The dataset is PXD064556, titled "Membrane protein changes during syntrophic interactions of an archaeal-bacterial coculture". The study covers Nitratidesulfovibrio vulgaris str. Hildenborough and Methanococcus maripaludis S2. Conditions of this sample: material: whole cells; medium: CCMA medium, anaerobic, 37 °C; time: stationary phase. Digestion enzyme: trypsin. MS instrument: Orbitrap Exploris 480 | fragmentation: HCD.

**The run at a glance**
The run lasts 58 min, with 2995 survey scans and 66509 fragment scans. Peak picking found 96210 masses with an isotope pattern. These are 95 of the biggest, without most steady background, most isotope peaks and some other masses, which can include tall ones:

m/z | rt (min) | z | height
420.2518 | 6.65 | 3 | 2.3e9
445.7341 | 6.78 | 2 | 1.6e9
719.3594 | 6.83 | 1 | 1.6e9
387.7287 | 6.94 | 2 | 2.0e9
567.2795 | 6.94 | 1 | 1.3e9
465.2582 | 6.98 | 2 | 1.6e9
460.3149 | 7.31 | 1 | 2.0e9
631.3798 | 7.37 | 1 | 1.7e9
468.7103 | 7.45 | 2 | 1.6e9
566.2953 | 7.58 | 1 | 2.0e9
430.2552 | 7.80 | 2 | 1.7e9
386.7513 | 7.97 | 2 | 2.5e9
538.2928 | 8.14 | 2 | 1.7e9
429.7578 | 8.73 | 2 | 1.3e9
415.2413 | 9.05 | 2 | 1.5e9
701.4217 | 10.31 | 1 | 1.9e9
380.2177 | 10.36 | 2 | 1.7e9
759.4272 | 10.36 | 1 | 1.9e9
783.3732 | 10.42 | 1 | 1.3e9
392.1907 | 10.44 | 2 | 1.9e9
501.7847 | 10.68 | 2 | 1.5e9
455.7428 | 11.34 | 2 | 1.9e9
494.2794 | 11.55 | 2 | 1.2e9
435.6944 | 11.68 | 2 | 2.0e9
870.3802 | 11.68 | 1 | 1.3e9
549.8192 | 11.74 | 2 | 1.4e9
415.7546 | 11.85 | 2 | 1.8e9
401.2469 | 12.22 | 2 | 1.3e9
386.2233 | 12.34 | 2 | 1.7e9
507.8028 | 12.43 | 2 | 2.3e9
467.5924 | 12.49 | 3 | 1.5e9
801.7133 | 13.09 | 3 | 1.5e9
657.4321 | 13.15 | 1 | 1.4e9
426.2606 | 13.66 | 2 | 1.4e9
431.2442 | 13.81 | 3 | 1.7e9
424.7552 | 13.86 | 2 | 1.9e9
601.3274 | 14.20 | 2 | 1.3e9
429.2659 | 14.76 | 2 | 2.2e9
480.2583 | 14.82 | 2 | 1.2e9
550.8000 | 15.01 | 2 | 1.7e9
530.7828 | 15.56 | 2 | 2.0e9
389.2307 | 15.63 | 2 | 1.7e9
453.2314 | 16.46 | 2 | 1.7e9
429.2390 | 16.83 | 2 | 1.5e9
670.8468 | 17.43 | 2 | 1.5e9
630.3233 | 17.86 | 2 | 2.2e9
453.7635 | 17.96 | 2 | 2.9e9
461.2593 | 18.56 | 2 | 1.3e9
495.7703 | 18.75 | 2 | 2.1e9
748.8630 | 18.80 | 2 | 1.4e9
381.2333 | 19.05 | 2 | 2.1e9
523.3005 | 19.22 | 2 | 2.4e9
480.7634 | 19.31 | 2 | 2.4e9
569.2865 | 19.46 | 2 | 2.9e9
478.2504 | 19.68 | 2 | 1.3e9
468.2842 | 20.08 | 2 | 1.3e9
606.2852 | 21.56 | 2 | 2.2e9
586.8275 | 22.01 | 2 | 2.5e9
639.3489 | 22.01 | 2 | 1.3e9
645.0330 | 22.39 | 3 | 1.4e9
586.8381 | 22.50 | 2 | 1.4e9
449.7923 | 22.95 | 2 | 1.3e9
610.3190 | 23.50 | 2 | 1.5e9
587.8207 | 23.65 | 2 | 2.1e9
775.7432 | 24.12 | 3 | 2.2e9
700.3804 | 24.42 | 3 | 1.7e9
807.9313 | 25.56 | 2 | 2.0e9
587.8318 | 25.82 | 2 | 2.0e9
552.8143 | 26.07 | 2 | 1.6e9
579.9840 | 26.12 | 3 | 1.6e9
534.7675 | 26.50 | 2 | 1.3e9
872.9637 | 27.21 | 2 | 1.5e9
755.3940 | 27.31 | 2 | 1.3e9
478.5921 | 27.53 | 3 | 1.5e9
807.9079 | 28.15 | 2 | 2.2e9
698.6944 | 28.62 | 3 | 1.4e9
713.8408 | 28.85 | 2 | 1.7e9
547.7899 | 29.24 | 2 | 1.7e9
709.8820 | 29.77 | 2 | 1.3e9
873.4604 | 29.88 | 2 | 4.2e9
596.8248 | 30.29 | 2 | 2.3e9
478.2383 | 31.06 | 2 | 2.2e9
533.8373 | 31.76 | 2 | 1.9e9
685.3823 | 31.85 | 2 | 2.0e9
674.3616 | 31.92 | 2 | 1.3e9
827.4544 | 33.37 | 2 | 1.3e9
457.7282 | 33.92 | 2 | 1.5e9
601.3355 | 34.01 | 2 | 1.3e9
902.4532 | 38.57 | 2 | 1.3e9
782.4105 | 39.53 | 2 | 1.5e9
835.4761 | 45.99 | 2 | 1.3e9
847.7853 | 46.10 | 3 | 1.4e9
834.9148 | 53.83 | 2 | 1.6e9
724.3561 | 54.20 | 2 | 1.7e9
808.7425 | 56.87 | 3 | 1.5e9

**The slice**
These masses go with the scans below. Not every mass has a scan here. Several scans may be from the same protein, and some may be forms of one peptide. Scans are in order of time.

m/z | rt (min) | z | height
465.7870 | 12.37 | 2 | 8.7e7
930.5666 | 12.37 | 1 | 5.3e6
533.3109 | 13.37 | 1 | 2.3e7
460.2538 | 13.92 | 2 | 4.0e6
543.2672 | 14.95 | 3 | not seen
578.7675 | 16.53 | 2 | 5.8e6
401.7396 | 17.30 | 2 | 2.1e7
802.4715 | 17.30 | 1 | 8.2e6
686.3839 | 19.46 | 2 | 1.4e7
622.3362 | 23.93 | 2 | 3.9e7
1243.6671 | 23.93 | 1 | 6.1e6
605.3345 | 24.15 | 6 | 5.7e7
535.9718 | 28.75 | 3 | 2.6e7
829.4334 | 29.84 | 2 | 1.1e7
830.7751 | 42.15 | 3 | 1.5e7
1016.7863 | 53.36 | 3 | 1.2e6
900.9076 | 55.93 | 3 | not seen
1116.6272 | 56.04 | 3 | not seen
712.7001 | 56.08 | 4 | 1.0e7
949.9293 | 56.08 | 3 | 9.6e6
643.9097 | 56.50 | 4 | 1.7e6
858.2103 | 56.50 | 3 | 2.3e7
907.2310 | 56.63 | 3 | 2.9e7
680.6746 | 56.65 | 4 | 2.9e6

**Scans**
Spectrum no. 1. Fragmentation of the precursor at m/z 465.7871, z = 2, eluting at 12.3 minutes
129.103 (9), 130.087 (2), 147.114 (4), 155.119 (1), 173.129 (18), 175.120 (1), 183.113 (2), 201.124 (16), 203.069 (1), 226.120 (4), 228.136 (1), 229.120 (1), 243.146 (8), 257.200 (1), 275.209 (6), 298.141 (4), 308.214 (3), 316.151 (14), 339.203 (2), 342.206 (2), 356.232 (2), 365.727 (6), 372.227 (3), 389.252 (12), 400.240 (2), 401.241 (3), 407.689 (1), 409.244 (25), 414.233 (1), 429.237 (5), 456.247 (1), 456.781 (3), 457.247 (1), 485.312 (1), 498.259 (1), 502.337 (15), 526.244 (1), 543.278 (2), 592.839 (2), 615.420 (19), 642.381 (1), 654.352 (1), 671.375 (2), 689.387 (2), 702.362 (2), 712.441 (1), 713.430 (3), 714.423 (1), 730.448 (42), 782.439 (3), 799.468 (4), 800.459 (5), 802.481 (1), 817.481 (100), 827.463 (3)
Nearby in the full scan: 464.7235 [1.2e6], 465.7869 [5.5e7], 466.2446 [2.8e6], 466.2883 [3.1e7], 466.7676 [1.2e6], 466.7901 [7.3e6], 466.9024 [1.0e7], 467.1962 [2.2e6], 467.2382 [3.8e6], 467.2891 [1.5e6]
Proposed sequence: ISDLLNKK - 0.99
Identified fragments: 129.103 (y1-H2O), 130.087 (y1-NH3), 147.114 (y1), 173.129 (a2), 183.113 (b2-H2O), 201.124 (b2), 228.136 (LN internal), 229.120 (DL internal), 243.146 (NK internal), 257.200 (y2-H2O), 275.209 (y2), 298.141 (b3-H2O), 308.214 (y5++), 316.151 (b3), 342.206 (DLL internal), 356.232 (LNK internal), 365.727 (y6++), 372.227 (y3-NH3), 389.252 (y3), 400.240 (y7-H2O++), 401.241 (a4), 409.244 (y7++), 429.237 (b4), 456.247 (DLLN internal), 456.781 (precursor-H2O++), 485.312 (y4-NH3), 502.337 (y4), 615.420 (y5), 712.441 (y6-H2O), 730.448 (y6), 799.468 (y7-H2O), 800.459 (y7-NH3), 817.481 (y7)

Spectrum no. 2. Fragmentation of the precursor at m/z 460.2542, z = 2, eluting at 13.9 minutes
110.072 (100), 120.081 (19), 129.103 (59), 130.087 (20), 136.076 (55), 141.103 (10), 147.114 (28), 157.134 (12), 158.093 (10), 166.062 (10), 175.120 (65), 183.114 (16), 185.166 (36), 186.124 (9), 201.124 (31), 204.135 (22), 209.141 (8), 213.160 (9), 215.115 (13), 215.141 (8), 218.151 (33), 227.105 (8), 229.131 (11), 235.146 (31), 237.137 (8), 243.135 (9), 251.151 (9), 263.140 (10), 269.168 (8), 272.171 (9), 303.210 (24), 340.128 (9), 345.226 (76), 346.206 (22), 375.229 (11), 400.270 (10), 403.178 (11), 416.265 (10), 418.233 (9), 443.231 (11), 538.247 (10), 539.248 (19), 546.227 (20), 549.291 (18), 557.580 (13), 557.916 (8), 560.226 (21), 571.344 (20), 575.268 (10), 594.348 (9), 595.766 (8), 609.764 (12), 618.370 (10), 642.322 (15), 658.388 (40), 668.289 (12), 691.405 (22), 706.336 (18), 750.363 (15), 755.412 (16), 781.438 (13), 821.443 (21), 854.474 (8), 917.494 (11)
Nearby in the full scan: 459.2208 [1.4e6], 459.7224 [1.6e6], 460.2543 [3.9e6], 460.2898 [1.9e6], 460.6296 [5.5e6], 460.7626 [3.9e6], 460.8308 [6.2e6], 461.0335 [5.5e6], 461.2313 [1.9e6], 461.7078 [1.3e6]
Proposed sequence: unassigned

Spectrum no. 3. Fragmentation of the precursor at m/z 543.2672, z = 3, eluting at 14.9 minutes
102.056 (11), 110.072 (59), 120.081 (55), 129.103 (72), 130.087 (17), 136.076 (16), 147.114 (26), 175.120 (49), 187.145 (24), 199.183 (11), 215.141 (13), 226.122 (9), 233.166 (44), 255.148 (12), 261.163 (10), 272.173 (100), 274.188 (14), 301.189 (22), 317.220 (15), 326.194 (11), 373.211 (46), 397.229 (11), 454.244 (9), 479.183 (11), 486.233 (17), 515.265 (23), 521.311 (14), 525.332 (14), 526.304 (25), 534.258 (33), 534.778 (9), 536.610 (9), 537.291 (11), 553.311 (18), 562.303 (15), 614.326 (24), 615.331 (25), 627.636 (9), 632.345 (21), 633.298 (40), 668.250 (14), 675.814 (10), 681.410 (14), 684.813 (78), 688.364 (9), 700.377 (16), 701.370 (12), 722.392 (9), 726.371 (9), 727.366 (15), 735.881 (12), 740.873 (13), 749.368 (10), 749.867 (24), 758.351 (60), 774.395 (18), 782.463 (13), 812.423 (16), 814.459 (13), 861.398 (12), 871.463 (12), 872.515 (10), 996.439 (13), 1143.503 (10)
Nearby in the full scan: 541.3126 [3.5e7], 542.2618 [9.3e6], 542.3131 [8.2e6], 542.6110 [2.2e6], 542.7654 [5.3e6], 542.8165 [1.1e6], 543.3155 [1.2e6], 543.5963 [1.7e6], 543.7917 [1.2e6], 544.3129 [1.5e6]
Proposed sequence: none found

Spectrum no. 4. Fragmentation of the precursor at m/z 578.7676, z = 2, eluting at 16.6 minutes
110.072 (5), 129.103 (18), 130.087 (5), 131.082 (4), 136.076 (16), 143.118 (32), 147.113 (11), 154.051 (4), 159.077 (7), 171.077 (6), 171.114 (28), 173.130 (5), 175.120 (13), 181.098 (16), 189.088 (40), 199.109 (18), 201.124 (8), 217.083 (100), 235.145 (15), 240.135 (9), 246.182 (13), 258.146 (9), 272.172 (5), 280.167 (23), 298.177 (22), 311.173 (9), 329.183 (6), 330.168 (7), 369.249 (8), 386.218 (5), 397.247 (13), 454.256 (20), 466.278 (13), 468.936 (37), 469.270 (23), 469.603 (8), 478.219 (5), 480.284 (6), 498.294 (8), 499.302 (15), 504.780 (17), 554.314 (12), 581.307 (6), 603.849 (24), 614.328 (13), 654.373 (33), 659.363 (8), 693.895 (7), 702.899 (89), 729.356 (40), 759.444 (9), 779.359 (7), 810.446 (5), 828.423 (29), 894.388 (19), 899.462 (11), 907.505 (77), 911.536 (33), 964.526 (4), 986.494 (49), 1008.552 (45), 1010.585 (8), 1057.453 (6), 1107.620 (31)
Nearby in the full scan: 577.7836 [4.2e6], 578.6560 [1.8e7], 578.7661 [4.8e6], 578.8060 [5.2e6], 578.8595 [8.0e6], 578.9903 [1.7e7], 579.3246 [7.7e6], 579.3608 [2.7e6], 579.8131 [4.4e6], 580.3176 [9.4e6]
Proposed sequence: VYDAMVDTDK - 0.90
Identified fragments: 129.103 (y1-H2O), 130.087 (y1-NH3), 136.076 (imm. Y), 147.113 (y1), 235.145 (a2), 478.219 (y4), 779.359 (y7), 894.388 (y8), 1057.453 (y9)
Looks chimeric with: SEIPTVVTPTKDYKR (3+), giving 175.120 (y1), 217.083 (b2), 330.168 (b3), 466.278 (y3), 581.307 (y4), 810.446 (y6), 907.505 (y7), 1008.552 (y8), 1107.620 (y9)

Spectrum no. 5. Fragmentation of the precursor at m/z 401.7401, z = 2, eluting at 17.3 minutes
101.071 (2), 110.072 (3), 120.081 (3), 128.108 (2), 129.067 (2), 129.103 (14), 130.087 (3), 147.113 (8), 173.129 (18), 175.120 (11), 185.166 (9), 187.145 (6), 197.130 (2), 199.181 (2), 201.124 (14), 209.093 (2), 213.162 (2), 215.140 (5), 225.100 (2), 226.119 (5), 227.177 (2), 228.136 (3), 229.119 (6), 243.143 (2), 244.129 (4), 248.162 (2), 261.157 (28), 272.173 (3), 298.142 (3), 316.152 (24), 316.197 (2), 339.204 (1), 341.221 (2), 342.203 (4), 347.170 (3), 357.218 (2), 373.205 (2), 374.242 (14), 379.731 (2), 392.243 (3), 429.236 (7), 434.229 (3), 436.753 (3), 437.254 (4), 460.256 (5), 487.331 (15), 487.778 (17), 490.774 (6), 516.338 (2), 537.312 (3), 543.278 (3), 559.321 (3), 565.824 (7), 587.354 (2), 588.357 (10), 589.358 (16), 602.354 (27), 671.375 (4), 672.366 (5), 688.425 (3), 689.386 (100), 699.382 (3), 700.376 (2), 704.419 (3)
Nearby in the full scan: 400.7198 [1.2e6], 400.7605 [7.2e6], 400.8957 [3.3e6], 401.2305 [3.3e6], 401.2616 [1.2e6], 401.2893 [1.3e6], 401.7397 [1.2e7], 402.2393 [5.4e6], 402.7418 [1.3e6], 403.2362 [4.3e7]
Compared with scan 1, this peptide measures about 128.09 Da lighter. The peaks in common include that scan's b2, b3, b4 and y1. Shifted by that mass: scan 1's y3 to 261.157 (y2 here), y4 to 374.242 (y3 here), y5 to 487.331 (y4 here), y6 to 602.354 (y5 here), y7 to 689.386 (y6 here).
Proposed sequence: ISDLLNK - 0.99
Identified fragments: 129.103 (y1-H2O), 130.087 (y1-NH3), 147.113 (y1), 173.129 (a2), 199.181 (LL-CO internal), 201.124 (b2), 227.177 (LL internal), 228.136 (LN internal), 229.119 (DL internal), 244.129 (y2-NH3), 261.157 (y2), 298.142 (b3-H2O), 316.152 (b3), 341.221 (LLN internal), 357.218 (y3-NH3), 374.242 (y3), 429.236 (b4), 487.331 (y4), 602.354 (y5), 671.375 (y6-H2O), 672.366 (y6-NH3), 689.386 (y6)
Looks chimeric with: ELVIGDR (2+), giving 175.120 (y1), 342.203 (b3), 347.170 (y3), 460.256 (y4), 559.321 (y5)

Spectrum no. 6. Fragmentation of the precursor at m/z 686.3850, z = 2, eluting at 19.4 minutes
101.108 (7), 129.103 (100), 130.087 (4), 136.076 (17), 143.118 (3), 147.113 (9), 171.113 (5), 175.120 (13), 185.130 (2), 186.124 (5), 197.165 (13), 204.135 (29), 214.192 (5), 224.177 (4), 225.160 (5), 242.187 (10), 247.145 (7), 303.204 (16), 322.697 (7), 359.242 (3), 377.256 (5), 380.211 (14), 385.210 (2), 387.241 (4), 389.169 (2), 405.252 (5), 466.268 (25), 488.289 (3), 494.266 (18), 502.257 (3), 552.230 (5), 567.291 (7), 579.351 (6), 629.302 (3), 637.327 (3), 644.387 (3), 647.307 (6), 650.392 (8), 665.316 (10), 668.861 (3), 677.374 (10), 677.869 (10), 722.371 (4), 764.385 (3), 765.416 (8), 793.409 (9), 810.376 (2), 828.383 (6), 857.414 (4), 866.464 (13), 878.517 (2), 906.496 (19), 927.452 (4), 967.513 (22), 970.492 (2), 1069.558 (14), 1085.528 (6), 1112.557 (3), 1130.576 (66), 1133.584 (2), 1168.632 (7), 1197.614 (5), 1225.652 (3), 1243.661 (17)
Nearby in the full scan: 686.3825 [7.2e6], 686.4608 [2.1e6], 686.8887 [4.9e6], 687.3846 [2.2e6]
Proposed sequence: KIYTTDAIYVGK - 0.99
Identified fragments: 101.108 (a1), 129.103 (y1-H2O), 130.087 (y1-NH3), 136.076 (imm. Y), 147.113 (y1), 185.130 (AI internal), 186.124 (y2-H2O), 204.135 (y2), 214.192 (a2), 224.177 (b2-H2O), 225.160 (b2-NH3), 242.187 (b2), 303.204 (y3), 377.256 (a3), 387.241 (b3-H2O), 389.169 (TTDA internal), 405.252 (b3), 466.268 (y4), 488.289 (b4-H2O), 579.351 (y5), 650.392 (y6), 677.374 (precursor-H2O++), 677.869 (precursor-NH3++), 722.371 (b6), 765.416 (y7), 793.409 (b7), 866.464 (y8), 906.496 (b8), 967.513 (y9), 1069.558 (b9), 1112.557 (y10-H2O), 1130.576 (y10), 1168.632 (b10), 1225.652 (b11), 1243.661 (y11)

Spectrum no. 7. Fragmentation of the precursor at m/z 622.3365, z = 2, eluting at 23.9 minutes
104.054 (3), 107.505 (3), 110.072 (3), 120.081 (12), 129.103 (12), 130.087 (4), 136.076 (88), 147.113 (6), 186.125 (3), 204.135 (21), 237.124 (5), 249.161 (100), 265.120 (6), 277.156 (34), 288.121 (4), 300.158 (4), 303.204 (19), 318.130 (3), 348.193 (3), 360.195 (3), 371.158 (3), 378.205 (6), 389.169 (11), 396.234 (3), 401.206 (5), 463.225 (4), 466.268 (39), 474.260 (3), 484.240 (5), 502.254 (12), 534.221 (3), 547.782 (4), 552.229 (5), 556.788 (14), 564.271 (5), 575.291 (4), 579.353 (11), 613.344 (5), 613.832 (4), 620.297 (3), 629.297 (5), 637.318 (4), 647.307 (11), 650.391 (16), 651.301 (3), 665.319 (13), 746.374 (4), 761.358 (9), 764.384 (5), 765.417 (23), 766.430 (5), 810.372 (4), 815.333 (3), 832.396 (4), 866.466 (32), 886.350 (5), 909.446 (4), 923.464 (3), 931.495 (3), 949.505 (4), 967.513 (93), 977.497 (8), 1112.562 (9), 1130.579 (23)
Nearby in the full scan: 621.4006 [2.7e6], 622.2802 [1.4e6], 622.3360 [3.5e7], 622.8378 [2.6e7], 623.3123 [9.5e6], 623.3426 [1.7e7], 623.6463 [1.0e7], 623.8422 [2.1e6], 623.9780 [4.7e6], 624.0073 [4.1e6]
Compared with scan 6, the neutral mass is about 128.10 Da lighter. The peaks in common include that scan's y3, y4, y5, y6, y7, y8, y9 and y10. Shifted by that mass: scan 6's b3 to 277.156 (b2 here), b7 to 665.319 (b6 here).
Proposed sequence: IYTTDAIYVGK - 0.99
Identified fragments: 129.103 (y1-H2O), 130.087 (y1-NH3), 136.076 (imm. Y), 147.113 (y1), 186.125 (y2-H2O), 204.135 (y2), 237.124 (YT-CO internal), 249.161 (a2), 265.120 (YT internal), 277.156 (b2), 288.121 (TDA internal), 300.158 (DAI internal), 303.204 (y3), 318.130 (TTD internal), 348.193 (AIY internal), 360.195 (b3-H2O), 378.205 (b3), 389.169 (TTDA internal), 401.206 (TDAI internal), 466.268 (y4), 556.788 (y10-H2O++), 579.353 (y5), 637.318 (a6), 647.307 (b6-H2O), 650.391 (y6), 665.319 (b6), 765.417 (y7), 866.466 (y8), 923.464 (b8-H2O), 949.505 (y9-H2O), 967.513 (y9), 1112.562 (y10-H2O), 1130.579 (y10)

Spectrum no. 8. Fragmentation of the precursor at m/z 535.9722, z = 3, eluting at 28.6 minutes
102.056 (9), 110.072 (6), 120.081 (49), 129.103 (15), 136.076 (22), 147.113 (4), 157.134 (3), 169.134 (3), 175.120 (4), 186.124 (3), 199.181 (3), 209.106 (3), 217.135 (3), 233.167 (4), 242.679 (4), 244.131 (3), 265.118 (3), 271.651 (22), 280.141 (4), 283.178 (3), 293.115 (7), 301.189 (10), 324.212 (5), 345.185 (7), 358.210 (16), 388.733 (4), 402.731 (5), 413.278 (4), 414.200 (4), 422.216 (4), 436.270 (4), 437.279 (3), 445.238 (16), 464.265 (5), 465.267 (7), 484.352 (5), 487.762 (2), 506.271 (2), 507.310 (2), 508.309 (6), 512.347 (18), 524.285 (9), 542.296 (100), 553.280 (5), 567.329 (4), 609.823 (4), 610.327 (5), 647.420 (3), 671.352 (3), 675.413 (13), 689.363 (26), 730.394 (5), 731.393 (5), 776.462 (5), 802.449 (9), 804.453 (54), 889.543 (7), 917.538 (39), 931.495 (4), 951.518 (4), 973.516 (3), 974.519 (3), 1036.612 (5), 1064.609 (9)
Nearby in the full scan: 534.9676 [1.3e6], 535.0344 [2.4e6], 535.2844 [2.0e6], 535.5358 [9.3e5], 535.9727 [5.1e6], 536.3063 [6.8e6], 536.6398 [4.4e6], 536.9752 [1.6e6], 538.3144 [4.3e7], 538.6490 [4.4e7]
Proposed sequence: no confident match

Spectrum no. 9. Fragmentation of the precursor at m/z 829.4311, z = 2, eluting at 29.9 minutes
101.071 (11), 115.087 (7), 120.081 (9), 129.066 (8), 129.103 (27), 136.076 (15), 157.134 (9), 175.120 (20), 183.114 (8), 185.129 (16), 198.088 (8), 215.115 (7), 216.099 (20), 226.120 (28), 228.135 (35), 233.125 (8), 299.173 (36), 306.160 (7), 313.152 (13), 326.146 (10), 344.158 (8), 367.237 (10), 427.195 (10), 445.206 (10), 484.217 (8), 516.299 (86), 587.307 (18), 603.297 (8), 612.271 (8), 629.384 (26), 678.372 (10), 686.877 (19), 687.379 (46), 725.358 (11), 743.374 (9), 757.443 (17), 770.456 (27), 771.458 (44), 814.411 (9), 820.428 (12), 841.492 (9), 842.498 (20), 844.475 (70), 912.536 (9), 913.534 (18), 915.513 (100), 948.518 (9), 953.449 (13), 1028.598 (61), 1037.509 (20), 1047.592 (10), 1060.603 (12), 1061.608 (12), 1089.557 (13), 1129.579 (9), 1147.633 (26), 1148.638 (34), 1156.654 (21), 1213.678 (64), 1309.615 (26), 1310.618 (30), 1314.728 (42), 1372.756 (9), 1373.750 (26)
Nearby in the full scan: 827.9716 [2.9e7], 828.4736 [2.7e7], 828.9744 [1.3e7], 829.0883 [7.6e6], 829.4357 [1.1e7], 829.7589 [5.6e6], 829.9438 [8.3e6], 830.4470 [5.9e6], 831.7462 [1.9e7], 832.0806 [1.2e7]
Proposed sequence: no peptide assigned
Several fragments fit a peptide of similar m/z: AGSQTGQLASQLPLMR (2+), giving 129.066 (b2), 175.120 (y1), 216.099 (b3), 306.160 (y2), 344.158 (b4), 445.206 (b5), 516.299 (y4), 629.384 (y5), 743.374 (b8), 757.443 (y6), 814.411 (b9), 844.475 (y7), 915.513 (y8), 1028.598 (y9), 1156.654 (y10), 1213.678 (y11), 1314.728 (y12)

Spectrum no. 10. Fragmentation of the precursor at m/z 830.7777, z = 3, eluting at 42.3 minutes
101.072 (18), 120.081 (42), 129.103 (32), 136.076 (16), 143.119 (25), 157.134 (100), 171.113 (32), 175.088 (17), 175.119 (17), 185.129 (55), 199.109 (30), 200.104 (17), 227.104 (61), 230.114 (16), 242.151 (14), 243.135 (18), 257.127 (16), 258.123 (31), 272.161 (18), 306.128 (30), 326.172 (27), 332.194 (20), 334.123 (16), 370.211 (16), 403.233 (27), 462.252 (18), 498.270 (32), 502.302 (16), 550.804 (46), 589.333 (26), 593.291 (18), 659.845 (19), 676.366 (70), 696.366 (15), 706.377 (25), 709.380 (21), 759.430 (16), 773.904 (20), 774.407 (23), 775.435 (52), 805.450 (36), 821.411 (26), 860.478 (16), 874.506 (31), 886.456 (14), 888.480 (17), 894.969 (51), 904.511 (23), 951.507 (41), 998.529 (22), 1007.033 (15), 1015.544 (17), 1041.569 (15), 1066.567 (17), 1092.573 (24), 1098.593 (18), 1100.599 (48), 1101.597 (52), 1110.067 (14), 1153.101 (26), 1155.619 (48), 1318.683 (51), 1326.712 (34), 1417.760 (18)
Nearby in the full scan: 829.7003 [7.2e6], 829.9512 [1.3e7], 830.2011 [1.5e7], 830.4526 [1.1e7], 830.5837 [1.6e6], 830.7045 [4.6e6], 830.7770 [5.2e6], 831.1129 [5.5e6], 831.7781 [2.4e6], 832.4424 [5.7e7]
Proposed sequence: no reliable match
Several fragments fit a peptide of similar m/z: AVAQGAPTPESTFVLEKFGLTAPEVVSSVAGQK (4+), giving 171.113 (b2), 242.151 (b3), 332.194 (y3), 370.211 (b4), 403.233 (y4), 498.270 (b6), 589.333 (y6), 676.366 (y7), 696.366 (b8), 775.435 (y8), 1100.599 (y11)

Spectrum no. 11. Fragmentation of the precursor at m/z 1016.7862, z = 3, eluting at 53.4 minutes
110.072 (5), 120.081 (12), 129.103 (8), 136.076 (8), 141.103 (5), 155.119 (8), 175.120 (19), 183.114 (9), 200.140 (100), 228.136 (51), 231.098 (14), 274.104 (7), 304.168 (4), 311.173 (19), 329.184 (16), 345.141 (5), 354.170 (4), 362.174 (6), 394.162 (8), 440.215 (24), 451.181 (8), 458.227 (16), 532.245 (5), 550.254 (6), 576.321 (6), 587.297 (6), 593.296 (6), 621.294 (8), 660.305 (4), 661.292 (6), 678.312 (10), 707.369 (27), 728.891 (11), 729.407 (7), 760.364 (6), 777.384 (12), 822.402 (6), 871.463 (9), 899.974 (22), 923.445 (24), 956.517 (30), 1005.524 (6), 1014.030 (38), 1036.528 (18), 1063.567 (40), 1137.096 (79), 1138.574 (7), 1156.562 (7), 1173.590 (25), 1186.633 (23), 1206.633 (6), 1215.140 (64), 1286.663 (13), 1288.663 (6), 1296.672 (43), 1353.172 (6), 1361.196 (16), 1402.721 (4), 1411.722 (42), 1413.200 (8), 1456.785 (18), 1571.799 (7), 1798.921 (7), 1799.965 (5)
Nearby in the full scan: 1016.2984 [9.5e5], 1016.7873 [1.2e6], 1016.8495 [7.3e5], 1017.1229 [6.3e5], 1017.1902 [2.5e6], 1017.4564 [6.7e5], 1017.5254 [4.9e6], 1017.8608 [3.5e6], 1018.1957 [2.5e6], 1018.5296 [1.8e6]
Proposed sequence: no reliable match
Several fragments fit a peptide of similar m/z: NITEYGVFVDLGGLDGLLHITDMSWKR (3+), giving 175.120 (y1), 228.136 (b2), 329.184 (b3), 458.227 (b4), 576.321 (y4), 678.312 (b6), 707.369 (y5), 923.445 (y7), 1036.528 (y8), 1173.590 (y9), 1286.663 (y10), 1571.799 (y13), 1798.921 (y16)

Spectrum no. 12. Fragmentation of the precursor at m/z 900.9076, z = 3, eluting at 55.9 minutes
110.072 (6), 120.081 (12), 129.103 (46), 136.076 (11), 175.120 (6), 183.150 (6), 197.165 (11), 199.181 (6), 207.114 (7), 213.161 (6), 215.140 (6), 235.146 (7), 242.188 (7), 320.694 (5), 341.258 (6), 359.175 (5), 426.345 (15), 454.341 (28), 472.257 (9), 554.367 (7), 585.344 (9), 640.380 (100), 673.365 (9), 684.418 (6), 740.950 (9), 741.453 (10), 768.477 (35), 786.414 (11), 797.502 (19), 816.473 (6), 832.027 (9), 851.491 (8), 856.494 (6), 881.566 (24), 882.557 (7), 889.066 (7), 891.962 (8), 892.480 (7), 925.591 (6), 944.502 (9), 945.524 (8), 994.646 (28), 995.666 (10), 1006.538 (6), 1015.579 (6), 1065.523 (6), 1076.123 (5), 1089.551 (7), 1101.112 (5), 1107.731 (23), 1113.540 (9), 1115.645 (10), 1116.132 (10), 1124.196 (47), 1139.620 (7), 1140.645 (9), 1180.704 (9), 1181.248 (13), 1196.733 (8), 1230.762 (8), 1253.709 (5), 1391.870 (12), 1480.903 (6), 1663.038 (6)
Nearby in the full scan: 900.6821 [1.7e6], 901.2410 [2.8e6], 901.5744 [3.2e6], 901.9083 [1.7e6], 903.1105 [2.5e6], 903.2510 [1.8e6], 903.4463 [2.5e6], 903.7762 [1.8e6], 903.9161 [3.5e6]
Proposed sequence: KIVLPFNLISAIGNIILIKPPITGR - 0.99
Identified fragments: 120.081 (imm. F), 175.120 (y1), 213.161 (IV internal), 215.140 (IT internal), 242.188 (b2), 320.694 (y6++), 341.258 (b3), 359.175 (PFN internal), 426.345 (a4), 454.341 (b4), 472.257 (LPFN internal), 554.367 (y10++), 585.344 (PFNLI internal), 640.380 (y6), 740.950 (b14++), 741.453 (b14++ iso1), 768.477 (y7), 797.502 (b15++), 832.027 (y16++), 881.566 (y8), 925.591 (b8), 994.646 (y9), 1107.731 (y10), 1124.196 (y21++), 1196.733 (b11), 1391.870 (y13), 1480.903 (b14), 1663.038 (y16)

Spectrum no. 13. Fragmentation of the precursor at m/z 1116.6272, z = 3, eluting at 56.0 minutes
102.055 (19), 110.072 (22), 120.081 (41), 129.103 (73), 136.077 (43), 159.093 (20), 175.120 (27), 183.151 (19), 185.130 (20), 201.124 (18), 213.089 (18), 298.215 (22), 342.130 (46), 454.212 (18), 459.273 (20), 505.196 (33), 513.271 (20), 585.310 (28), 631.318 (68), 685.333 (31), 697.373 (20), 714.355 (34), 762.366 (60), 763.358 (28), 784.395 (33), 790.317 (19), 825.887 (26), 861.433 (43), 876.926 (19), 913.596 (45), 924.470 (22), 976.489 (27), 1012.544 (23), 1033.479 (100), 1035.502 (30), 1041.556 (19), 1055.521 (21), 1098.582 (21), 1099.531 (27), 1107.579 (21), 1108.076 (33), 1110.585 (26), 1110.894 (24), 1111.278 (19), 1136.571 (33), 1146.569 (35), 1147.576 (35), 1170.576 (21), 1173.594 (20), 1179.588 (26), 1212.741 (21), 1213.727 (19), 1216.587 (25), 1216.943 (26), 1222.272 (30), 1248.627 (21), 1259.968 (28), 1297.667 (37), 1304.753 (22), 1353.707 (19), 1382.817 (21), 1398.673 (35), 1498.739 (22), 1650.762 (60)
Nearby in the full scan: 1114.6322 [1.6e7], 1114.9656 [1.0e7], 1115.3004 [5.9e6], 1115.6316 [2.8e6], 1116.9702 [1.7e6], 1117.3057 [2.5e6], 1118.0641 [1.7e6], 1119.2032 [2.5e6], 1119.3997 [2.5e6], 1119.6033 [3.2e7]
Proposed sequence: unassigned

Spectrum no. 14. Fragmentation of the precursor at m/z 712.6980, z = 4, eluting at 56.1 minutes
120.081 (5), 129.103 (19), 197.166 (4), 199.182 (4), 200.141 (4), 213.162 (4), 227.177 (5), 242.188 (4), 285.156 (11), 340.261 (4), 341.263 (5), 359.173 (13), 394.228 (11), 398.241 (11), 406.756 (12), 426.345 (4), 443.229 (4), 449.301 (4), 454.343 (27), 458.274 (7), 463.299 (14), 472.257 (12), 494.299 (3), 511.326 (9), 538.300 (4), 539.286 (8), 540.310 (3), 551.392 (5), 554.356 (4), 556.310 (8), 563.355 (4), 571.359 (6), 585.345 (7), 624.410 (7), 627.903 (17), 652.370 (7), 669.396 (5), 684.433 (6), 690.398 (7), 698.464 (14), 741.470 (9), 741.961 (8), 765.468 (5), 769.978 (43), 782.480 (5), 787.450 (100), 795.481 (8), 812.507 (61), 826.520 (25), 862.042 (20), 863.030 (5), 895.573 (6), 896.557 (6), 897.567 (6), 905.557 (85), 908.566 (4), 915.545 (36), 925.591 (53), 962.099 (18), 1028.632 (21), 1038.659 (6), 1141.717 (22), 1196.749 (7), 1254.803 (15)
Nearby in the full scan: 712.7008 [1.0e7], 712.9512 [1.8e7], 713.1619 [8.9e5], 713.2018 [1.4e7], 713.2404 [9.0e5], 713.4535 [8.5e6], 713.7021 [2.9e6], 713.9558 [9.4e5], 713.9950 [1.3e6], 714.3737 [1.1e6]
Against scan 12, this peptide measures about 147.06 Da heavier. Recurring here: that scan's b2, b4, b8 and b11. Shifted by that mass, divided by the ion's charge: scan 12's y6 to 787.450 (y7 here), y6++ to 394.228 (y7++ here), y7 to 915.545 (y8 here), y8 to 1028.632 (y9 here), y9 to 1141.717 (y10 here).
Proposed sequence: KIVLPFNLISAIGNIILIKPPITGRF - 0.99
Identified fragments: 120.081 (imm. F), 199.182 (LI-CO internal), 213.162 (IV internal), 227.177 (LI internal), 242.188 (b2), 285.156 (IGN internal), 340.261 (IIL internal), 359.173 (PFN internal), 394.228 (y7++), 398.241 (b7-NH3++), 406.756 (b7++), 426.345 (a4), 454.343 (b4), 458.274 (y8++), 463.299 (b8++), 472.257 (LPFN internal), 511.326 (b9-NH3++), 551.392 (b5), 554.356 (b10-H2O++), 563.355 (b10++), 571.359 (y10++), 585.345 (PFNLI internal), 627.903 (y11++), 690.398 (y6), 698.464 (b6), 741.470 (y13++), 769.978 (y14++), 787.450 (y7), 795.481 (b7-NH3), 812.507 (b7), 826.520 (y15++), 862.042 (y16++), 896.557 (y17-H2O++), 905.557 (y17++), 908.566 (b8-NH3), 915.545 (y8), 925.591 (b8), 962.099 (y18++), 1028.632 (y9), 1141.717 (y10), 1196.749 (b11), 1254.803 (y11)

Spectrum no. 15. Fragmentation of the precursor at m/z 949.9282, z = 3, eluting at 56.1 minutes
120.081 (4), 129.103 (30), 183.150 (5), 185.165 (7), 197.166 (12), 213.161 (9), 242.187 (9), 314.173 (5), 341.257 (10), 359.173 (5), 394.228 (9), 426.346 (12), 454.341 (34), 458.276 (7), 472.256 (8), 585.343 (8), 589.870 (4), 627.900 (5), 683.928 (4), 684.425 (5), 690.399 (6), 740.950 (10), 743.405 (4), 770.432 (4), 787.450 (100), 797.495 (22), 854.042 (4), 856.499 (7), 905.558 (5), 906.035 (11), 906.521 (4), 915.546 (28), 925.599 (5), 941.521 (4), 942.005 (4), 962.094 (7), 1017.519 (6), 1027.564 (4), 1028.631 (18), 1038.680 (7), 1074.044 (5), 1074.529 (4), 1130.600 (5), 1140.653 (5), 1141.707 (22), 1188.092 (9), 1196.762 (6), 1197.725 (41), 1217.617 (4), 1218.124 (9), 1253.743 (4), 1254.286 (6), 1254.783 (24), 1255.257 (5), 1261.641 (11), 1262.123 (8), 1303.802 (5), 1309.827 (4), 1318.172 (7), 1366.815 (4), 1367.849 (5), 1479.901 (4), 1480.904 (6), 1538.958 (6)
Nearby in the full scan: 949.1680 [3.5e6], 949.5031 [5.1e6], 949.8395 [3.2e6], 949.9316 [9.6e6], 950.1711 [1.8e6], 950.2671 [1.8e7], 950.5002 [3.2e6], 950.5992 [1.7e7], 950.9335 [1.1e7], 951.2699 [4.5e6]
Same neutral mass as scan 14, at another charge and at about the same time. The peaks in common include scan 14's y8, y8++, y9, y10, y11, y11++, y17++ and y18++.
Proposed sequence: KIVLPFNLISAIGNIILIKPPITGRF - 0.99
Identified fragments: 120.081 (imm. F), 185.165 (IV-CO internal), 213.161 (IV internal), 242.187 (b2), 341.257 (b3), 359.173 (PFN internal), 394.228 (y7++), 426.346 (a4), 454.341 (b4), 458.276 (y8++), 472.256 (LPFN internal), 585.343 (PFNLI internal), 589.870 (b11-H2O++), 627.900 (y11++), 683.928 (b13++), 684.425 (b13++ iso1), 690.399 (y6), 740.950 (b14++), 770.432 (y7-NH3), 787.450 (y7), 797.495 (b15++), 854.042 (b16++), 905.558 (y17++), 915.546 (y8), 925.599 (b8), 962.094 (y18++), 1028.631 (y9), 1038.680 (b9), 1141.707 (y10), 1196.762 (b11), 1197.725 (y22++), 1254.286 (y23++), 1254.783 (y11), 1303.802 (y24++), 1309.827 (b12), 1480.904 (b14), 1538.958 (y14)

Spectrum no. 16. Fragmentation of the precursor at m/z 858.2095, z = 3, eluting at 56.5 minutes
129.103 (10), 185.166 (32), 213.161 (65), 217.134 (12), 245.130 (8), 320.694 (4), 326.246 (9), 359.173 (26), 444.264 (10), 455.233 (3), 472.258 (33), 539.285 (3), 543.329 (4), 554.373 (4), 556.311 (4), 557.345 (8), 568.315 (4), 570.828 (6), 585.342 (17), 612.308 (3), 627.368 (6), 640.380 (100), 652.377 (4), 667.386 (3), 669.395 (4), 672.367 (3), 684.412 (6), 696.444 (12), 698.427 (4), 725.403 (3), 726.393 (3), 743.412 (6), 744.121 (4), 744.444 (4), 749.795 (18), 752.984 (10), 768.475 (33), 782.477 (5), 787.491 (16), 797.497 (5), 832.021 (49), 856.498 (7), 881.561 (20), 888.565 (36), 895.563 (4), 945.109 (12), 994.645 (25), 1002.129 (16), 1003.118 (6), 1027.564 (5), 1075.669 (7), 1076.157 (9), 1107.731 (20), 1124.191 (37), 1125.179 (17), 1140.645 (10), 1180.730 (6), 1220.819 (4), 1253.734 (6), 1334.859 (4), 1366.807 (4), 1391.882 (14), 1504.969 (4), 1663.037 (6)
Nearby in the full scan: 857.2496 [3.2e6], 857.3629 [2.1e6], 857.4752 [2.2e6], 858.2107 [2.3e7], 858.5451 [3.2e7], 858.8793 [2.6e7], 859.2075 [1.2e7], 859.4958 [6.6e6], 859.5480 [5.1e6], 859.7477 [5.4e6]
Compared with scan 12, this peptide measures about 128.09 Da lighter. The peaks in common include scan 12's y8, y9, y10, y10++, y13, y16, y16++ and y21++. Moved by the same mass: scan 12's b3 to 213.161 (b2 here), b4 to 326.246 (b3 here), b8 to 797.497 (b7 here).
Proposed sequence: IVLPFNLISAIGNIILIKPPITGR - 0.99
Identified fragments: 185.166 (a2), 213.161 (b2), 217.134 (PF-CO internal), 245.130 (PF internal), 320.694 (y6++), 326.246 (b3), 359.173 (PFN internal), 472.258 (LPFN internal), 543.329 (y5), 554.373 (y10++), 585.342 (PFNLI internal), 640.380 (y6), 667.386 (b6-NH3), 684.412 (b6), 696.444 (y13++), 749.795 (y21+++), 752.984 (y14++), 768.475 (y7), 787.491 (y22+++), 797.497 (b7), 832.021 (y16++), 881.561 (y8), 888.565 (y17++), 945.109 (y18++), 994.645 (y9), 1002.129 (y19++), 1075.669 (y20++), 1107.731 (y10), 1124.191 (y21++), 1180.730 (y22++), 1220.819 (y11), 1334.859 (y12), 1391.882 (y13), 1504.969 (y14), 1663.037 (y16)

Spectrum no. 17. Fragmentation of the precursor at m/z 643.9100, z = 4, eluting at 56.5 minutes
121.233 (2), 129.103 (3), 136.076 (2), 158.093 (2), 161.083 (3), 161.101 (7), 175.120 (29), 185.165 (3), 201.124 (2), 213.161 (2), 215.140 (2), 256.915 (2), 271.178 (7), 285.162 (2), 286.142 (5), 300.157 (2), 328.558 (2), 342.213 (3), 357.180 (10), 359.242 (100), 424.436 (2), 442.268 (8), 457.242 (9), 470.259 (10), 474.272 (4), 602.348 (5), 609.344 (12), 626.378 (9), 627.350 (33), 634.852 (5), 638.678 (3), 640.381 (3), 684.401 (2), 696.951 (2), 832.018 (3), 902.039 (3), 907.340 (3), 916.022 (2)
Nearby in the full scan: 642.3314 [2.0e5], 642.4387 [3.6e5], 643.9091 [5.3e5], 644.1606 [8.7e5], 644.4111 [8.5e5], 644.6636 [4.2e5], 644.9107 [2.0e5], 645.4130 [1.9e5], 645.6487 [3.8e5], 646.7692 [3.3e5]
Same neutral mass as scan 16, in a different charge state and at about the same time. The peaks in common include that scan's b2, y6 and y16++.
Proposed sequence: IVLPFNLISAIGNIILIKPPITGR - 0.60
Identified fragments: 158.093 (y1-NH3), 175.120 (y1), 185.165 (a2), 213.161 (b2), 640.381 (y6), 832.018 (y16++)

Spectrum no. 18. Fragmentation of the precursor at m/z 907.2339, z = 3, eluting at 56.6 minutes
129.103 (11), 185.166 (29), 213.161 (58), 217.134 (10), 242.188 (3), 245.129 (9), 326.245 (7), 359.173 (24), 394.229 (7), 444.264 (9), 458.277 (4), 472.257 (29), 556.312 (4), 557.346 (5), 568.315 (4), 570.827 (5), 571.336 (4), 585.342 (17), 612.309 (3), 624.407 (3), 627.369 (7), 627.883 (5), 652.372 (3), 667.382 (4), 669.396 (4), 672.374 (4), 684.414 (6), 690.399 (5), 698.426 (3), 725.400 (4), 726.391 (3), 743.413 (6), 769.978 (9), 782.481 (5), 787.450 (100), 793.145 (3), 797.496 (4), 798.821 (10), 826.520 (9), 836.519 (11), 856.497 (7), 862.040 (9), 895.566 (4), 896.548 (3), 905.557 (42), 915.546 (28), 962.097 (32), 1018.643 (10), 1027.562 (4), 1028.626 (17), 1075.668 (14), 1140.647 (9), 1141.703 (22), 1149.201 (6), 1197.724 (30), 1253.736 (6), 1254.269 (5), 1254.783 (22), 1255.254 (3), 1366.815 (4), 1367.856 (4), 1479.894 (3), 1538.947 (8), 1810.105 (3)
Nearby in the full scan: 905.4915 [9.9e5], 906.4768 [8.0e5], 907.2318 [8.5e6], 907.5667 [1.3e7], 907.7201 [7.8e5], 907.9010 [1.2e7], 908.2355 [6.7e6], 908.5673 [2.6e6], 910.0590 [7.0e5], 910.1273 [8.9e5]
Relative to scan 15, the neutral mass is about 128.08 Da lighter. Shared peaks include that scan's y8, y8++, y9, y14, y17++, y18++, y22++ and y23++.
Proposed sequence: IVLPFNLISAIGNIILIKPPITGRF - 0.99
Identified fragments: 185.166 (a2), 213.161 (b2), 217.134 (PF-CO internal), 242.188 (IK internal), 245.129 (PF internal), 326.245 (b3), 359.173 (PFN internal), 394.229 (y7++), 458.277 (y8++), 472.257 (LPFN internal), 585.342 (PFNLI internal), 667.382 (b6-NH3), 672.374 (PFNLIS internal), 684.414 (b6), 690.399 (y6), 769.978 (y14++), 787.450 (y7), 797.496 (b7), 798.821 (y22+++), 826.520 (y15++), 836.519 (y23+++), 862.040 (y16++), 896.548 (y17-H2O++), 905.557 (y17++), 915.546 (y8), 962.097 (y18++), 1018.643 (y19++), 1028.626 (y9), 1075.668 (y20++), 1149.201 (y21++), 1197.724 (y22++), 1254.269 (y23++), 1538.947 (y14), 1810.105 (y17)

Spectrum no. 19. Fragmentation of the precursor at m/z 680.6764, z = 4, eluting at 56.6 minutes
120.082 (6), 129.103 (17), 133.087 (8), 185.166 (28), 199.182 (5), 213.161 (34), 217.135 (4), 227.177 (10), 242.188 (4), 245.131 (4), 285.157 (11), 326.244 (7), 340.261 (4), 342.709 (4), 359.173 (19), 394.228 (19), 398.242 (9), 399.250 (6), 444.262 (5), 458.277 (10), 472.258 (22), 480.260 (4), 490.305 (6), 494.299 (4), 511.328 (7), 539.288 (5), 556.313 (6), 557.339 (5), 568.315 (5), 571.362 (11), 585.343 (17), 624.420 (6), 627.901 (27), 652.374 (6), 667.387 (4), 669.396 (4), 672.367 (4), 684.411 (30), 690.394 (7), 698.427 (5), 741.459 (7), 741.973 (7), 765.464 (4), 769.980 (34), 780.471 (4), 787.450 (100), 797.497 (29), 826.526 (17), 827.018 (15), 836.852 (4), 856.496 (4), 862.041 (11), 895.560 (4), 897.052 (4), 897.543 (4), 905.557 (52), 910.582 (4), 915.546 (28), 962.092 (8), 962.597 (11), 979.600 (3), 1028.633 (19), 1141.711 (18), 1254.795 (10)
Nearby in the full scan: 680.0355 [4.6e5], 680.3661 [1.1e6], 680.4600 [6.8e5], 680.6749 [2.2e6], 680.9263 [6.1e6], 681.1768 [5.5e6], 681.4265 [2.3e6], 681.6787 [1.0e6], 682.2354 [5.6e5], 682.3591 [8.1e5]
Same neutral mass as scan 18, in a different charge state and at about the same time. Recurring here: that scan's y8, y8++, y9, y14++, y15++, y16++, y17++ and y18++.
Proposed sequence: IVLPFNLISAIGNIILIKPPITGRF - 0.99
Identified fragments: 120.082 (imm. F), 185.166 (a2), 199.182 (LI-CO internal), 213.161 (b2), 217.135 (PF-CO internal), 227.177 (LI internal), 242.188 (IK internal), 245.131 (PF internal), 285.157 (IGN internal), 326.244 (b3), 340.261 (IIL internal), 359.173 (PFN internal), 394.228 (y7++), 398.242 (IGNI internal), 458.277 (y8++), 472.258 (LPFN internal), 480.260 (y4), 571.362 (y10++), 585.343 (PFNLI internal), 627.901 (y11++), 667.387 (b6-NH3), 684.411 (b6), 690.394 (y6), 741.459 (y13++), 769.980 (y14++), 780.471 (b7-NH3), 787.450 (y7), 797.497 (b7), 826.526 (y15++), 862.041 (y16++), 897.052 (y17-NH3++), 897.543 (y8-H2O), 905.557 (y17++), 910.582 (b8), 915.546 (y8), 962.092 (y18++), 962.597 (y18++ iso1), 979.600 (b9-H2O), 1028.633 (y9), 1141.711 (y10), 1254.795 (y11)

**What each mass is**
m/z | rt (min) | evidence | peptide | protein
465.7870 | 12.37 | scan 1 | ISDLLNKK | Conserved hypothetical archaeal protein (Q6LZ93)
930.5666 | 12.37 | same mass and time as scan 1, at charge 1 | ISDLLNKK | Conserved hypothetical archaeal protein (Q6LZ93)
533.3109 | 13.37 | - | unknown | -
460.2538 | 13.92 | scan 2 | unknown | -
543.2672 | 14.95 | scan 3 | unknown | -
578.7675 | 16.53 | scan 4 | VYDAMVDTDK | Conserved hypothetical archaeal protein (Q6LZ93)
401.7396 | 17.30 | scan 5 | ISDLLNK | Conserved hypothetical archaeal protein (Q6LZ93)
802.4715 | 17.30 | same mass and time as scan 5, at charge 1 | ISDLLNK | Conserved hypothetical archaeal protein (Q6LZ93)
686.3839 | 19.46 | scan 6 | KIYTTDAIYVGK | Conserved hypothetical archaeal protein (Q6LZ93)
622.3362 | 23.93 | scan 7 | IYTTDAIYVGK | Conserved hypothetical archaeal protein (Q6LZ93)
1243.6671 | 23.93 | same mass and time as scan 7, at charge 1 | IYTTDAIYVGK | Conserved hypothetical archaeal protein (Q6LZ93)
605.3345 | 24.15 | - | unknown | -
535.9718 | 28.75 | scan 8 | unknown | -
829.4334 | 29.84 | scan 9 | unknown | -
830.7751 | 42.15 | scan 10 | unknown | -
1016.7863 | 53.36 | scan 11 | unknown | -
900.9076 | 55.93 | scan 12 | KIVLPFNLISAIGNIILIKPPITGR | Conserved hypothetical archaeal protein (Q6LZ93)
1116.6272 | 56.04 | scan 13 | unknown | -
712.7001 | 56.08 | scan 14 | KIVLPFNLISAIGNIILIKPPITGRF | Conserved hypothetical archaeal protein (Q6LZ93)
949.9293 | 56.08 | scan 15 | KIVLPFNLISAIGNIILIKPPITGRF | Conserved hypothetical archaeal protein (Q6LZ93)
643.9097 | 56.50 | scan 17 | IVLPFNLISAIGNIILIKPPITGR (uncertain) | Conserved hypothetical archaeal protein (Q6LZ93), if the peptide is right
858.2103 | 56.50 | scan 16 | IVLPFNLISAIGNIILIKPPITGR | Conserved hypothetical archaeal protein (Q6LZ93)
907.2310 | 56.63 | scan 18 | IVLPFNLISAIGNIILIKPPITGRF | Conserved hypothetical archaeal protein (Q6LZ93)
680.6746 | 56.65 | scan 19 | IVLPFNLISAIGNIILIKPPITGRF | Conserved hypothetical archaeal protein (Q6LZ93)

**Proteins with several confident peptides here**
- Scans 1, 4, 5, 6, 7, 12, 14, 15, 16, 18 and 19: 9 peptides of Conserved hypothetical archaeal protein (MMP0736, Q6LZ93, Methanococcus maripaludis). These scans cover residues 5-33 and 59-84 of its 84 residues. Scan 17 may belong here too.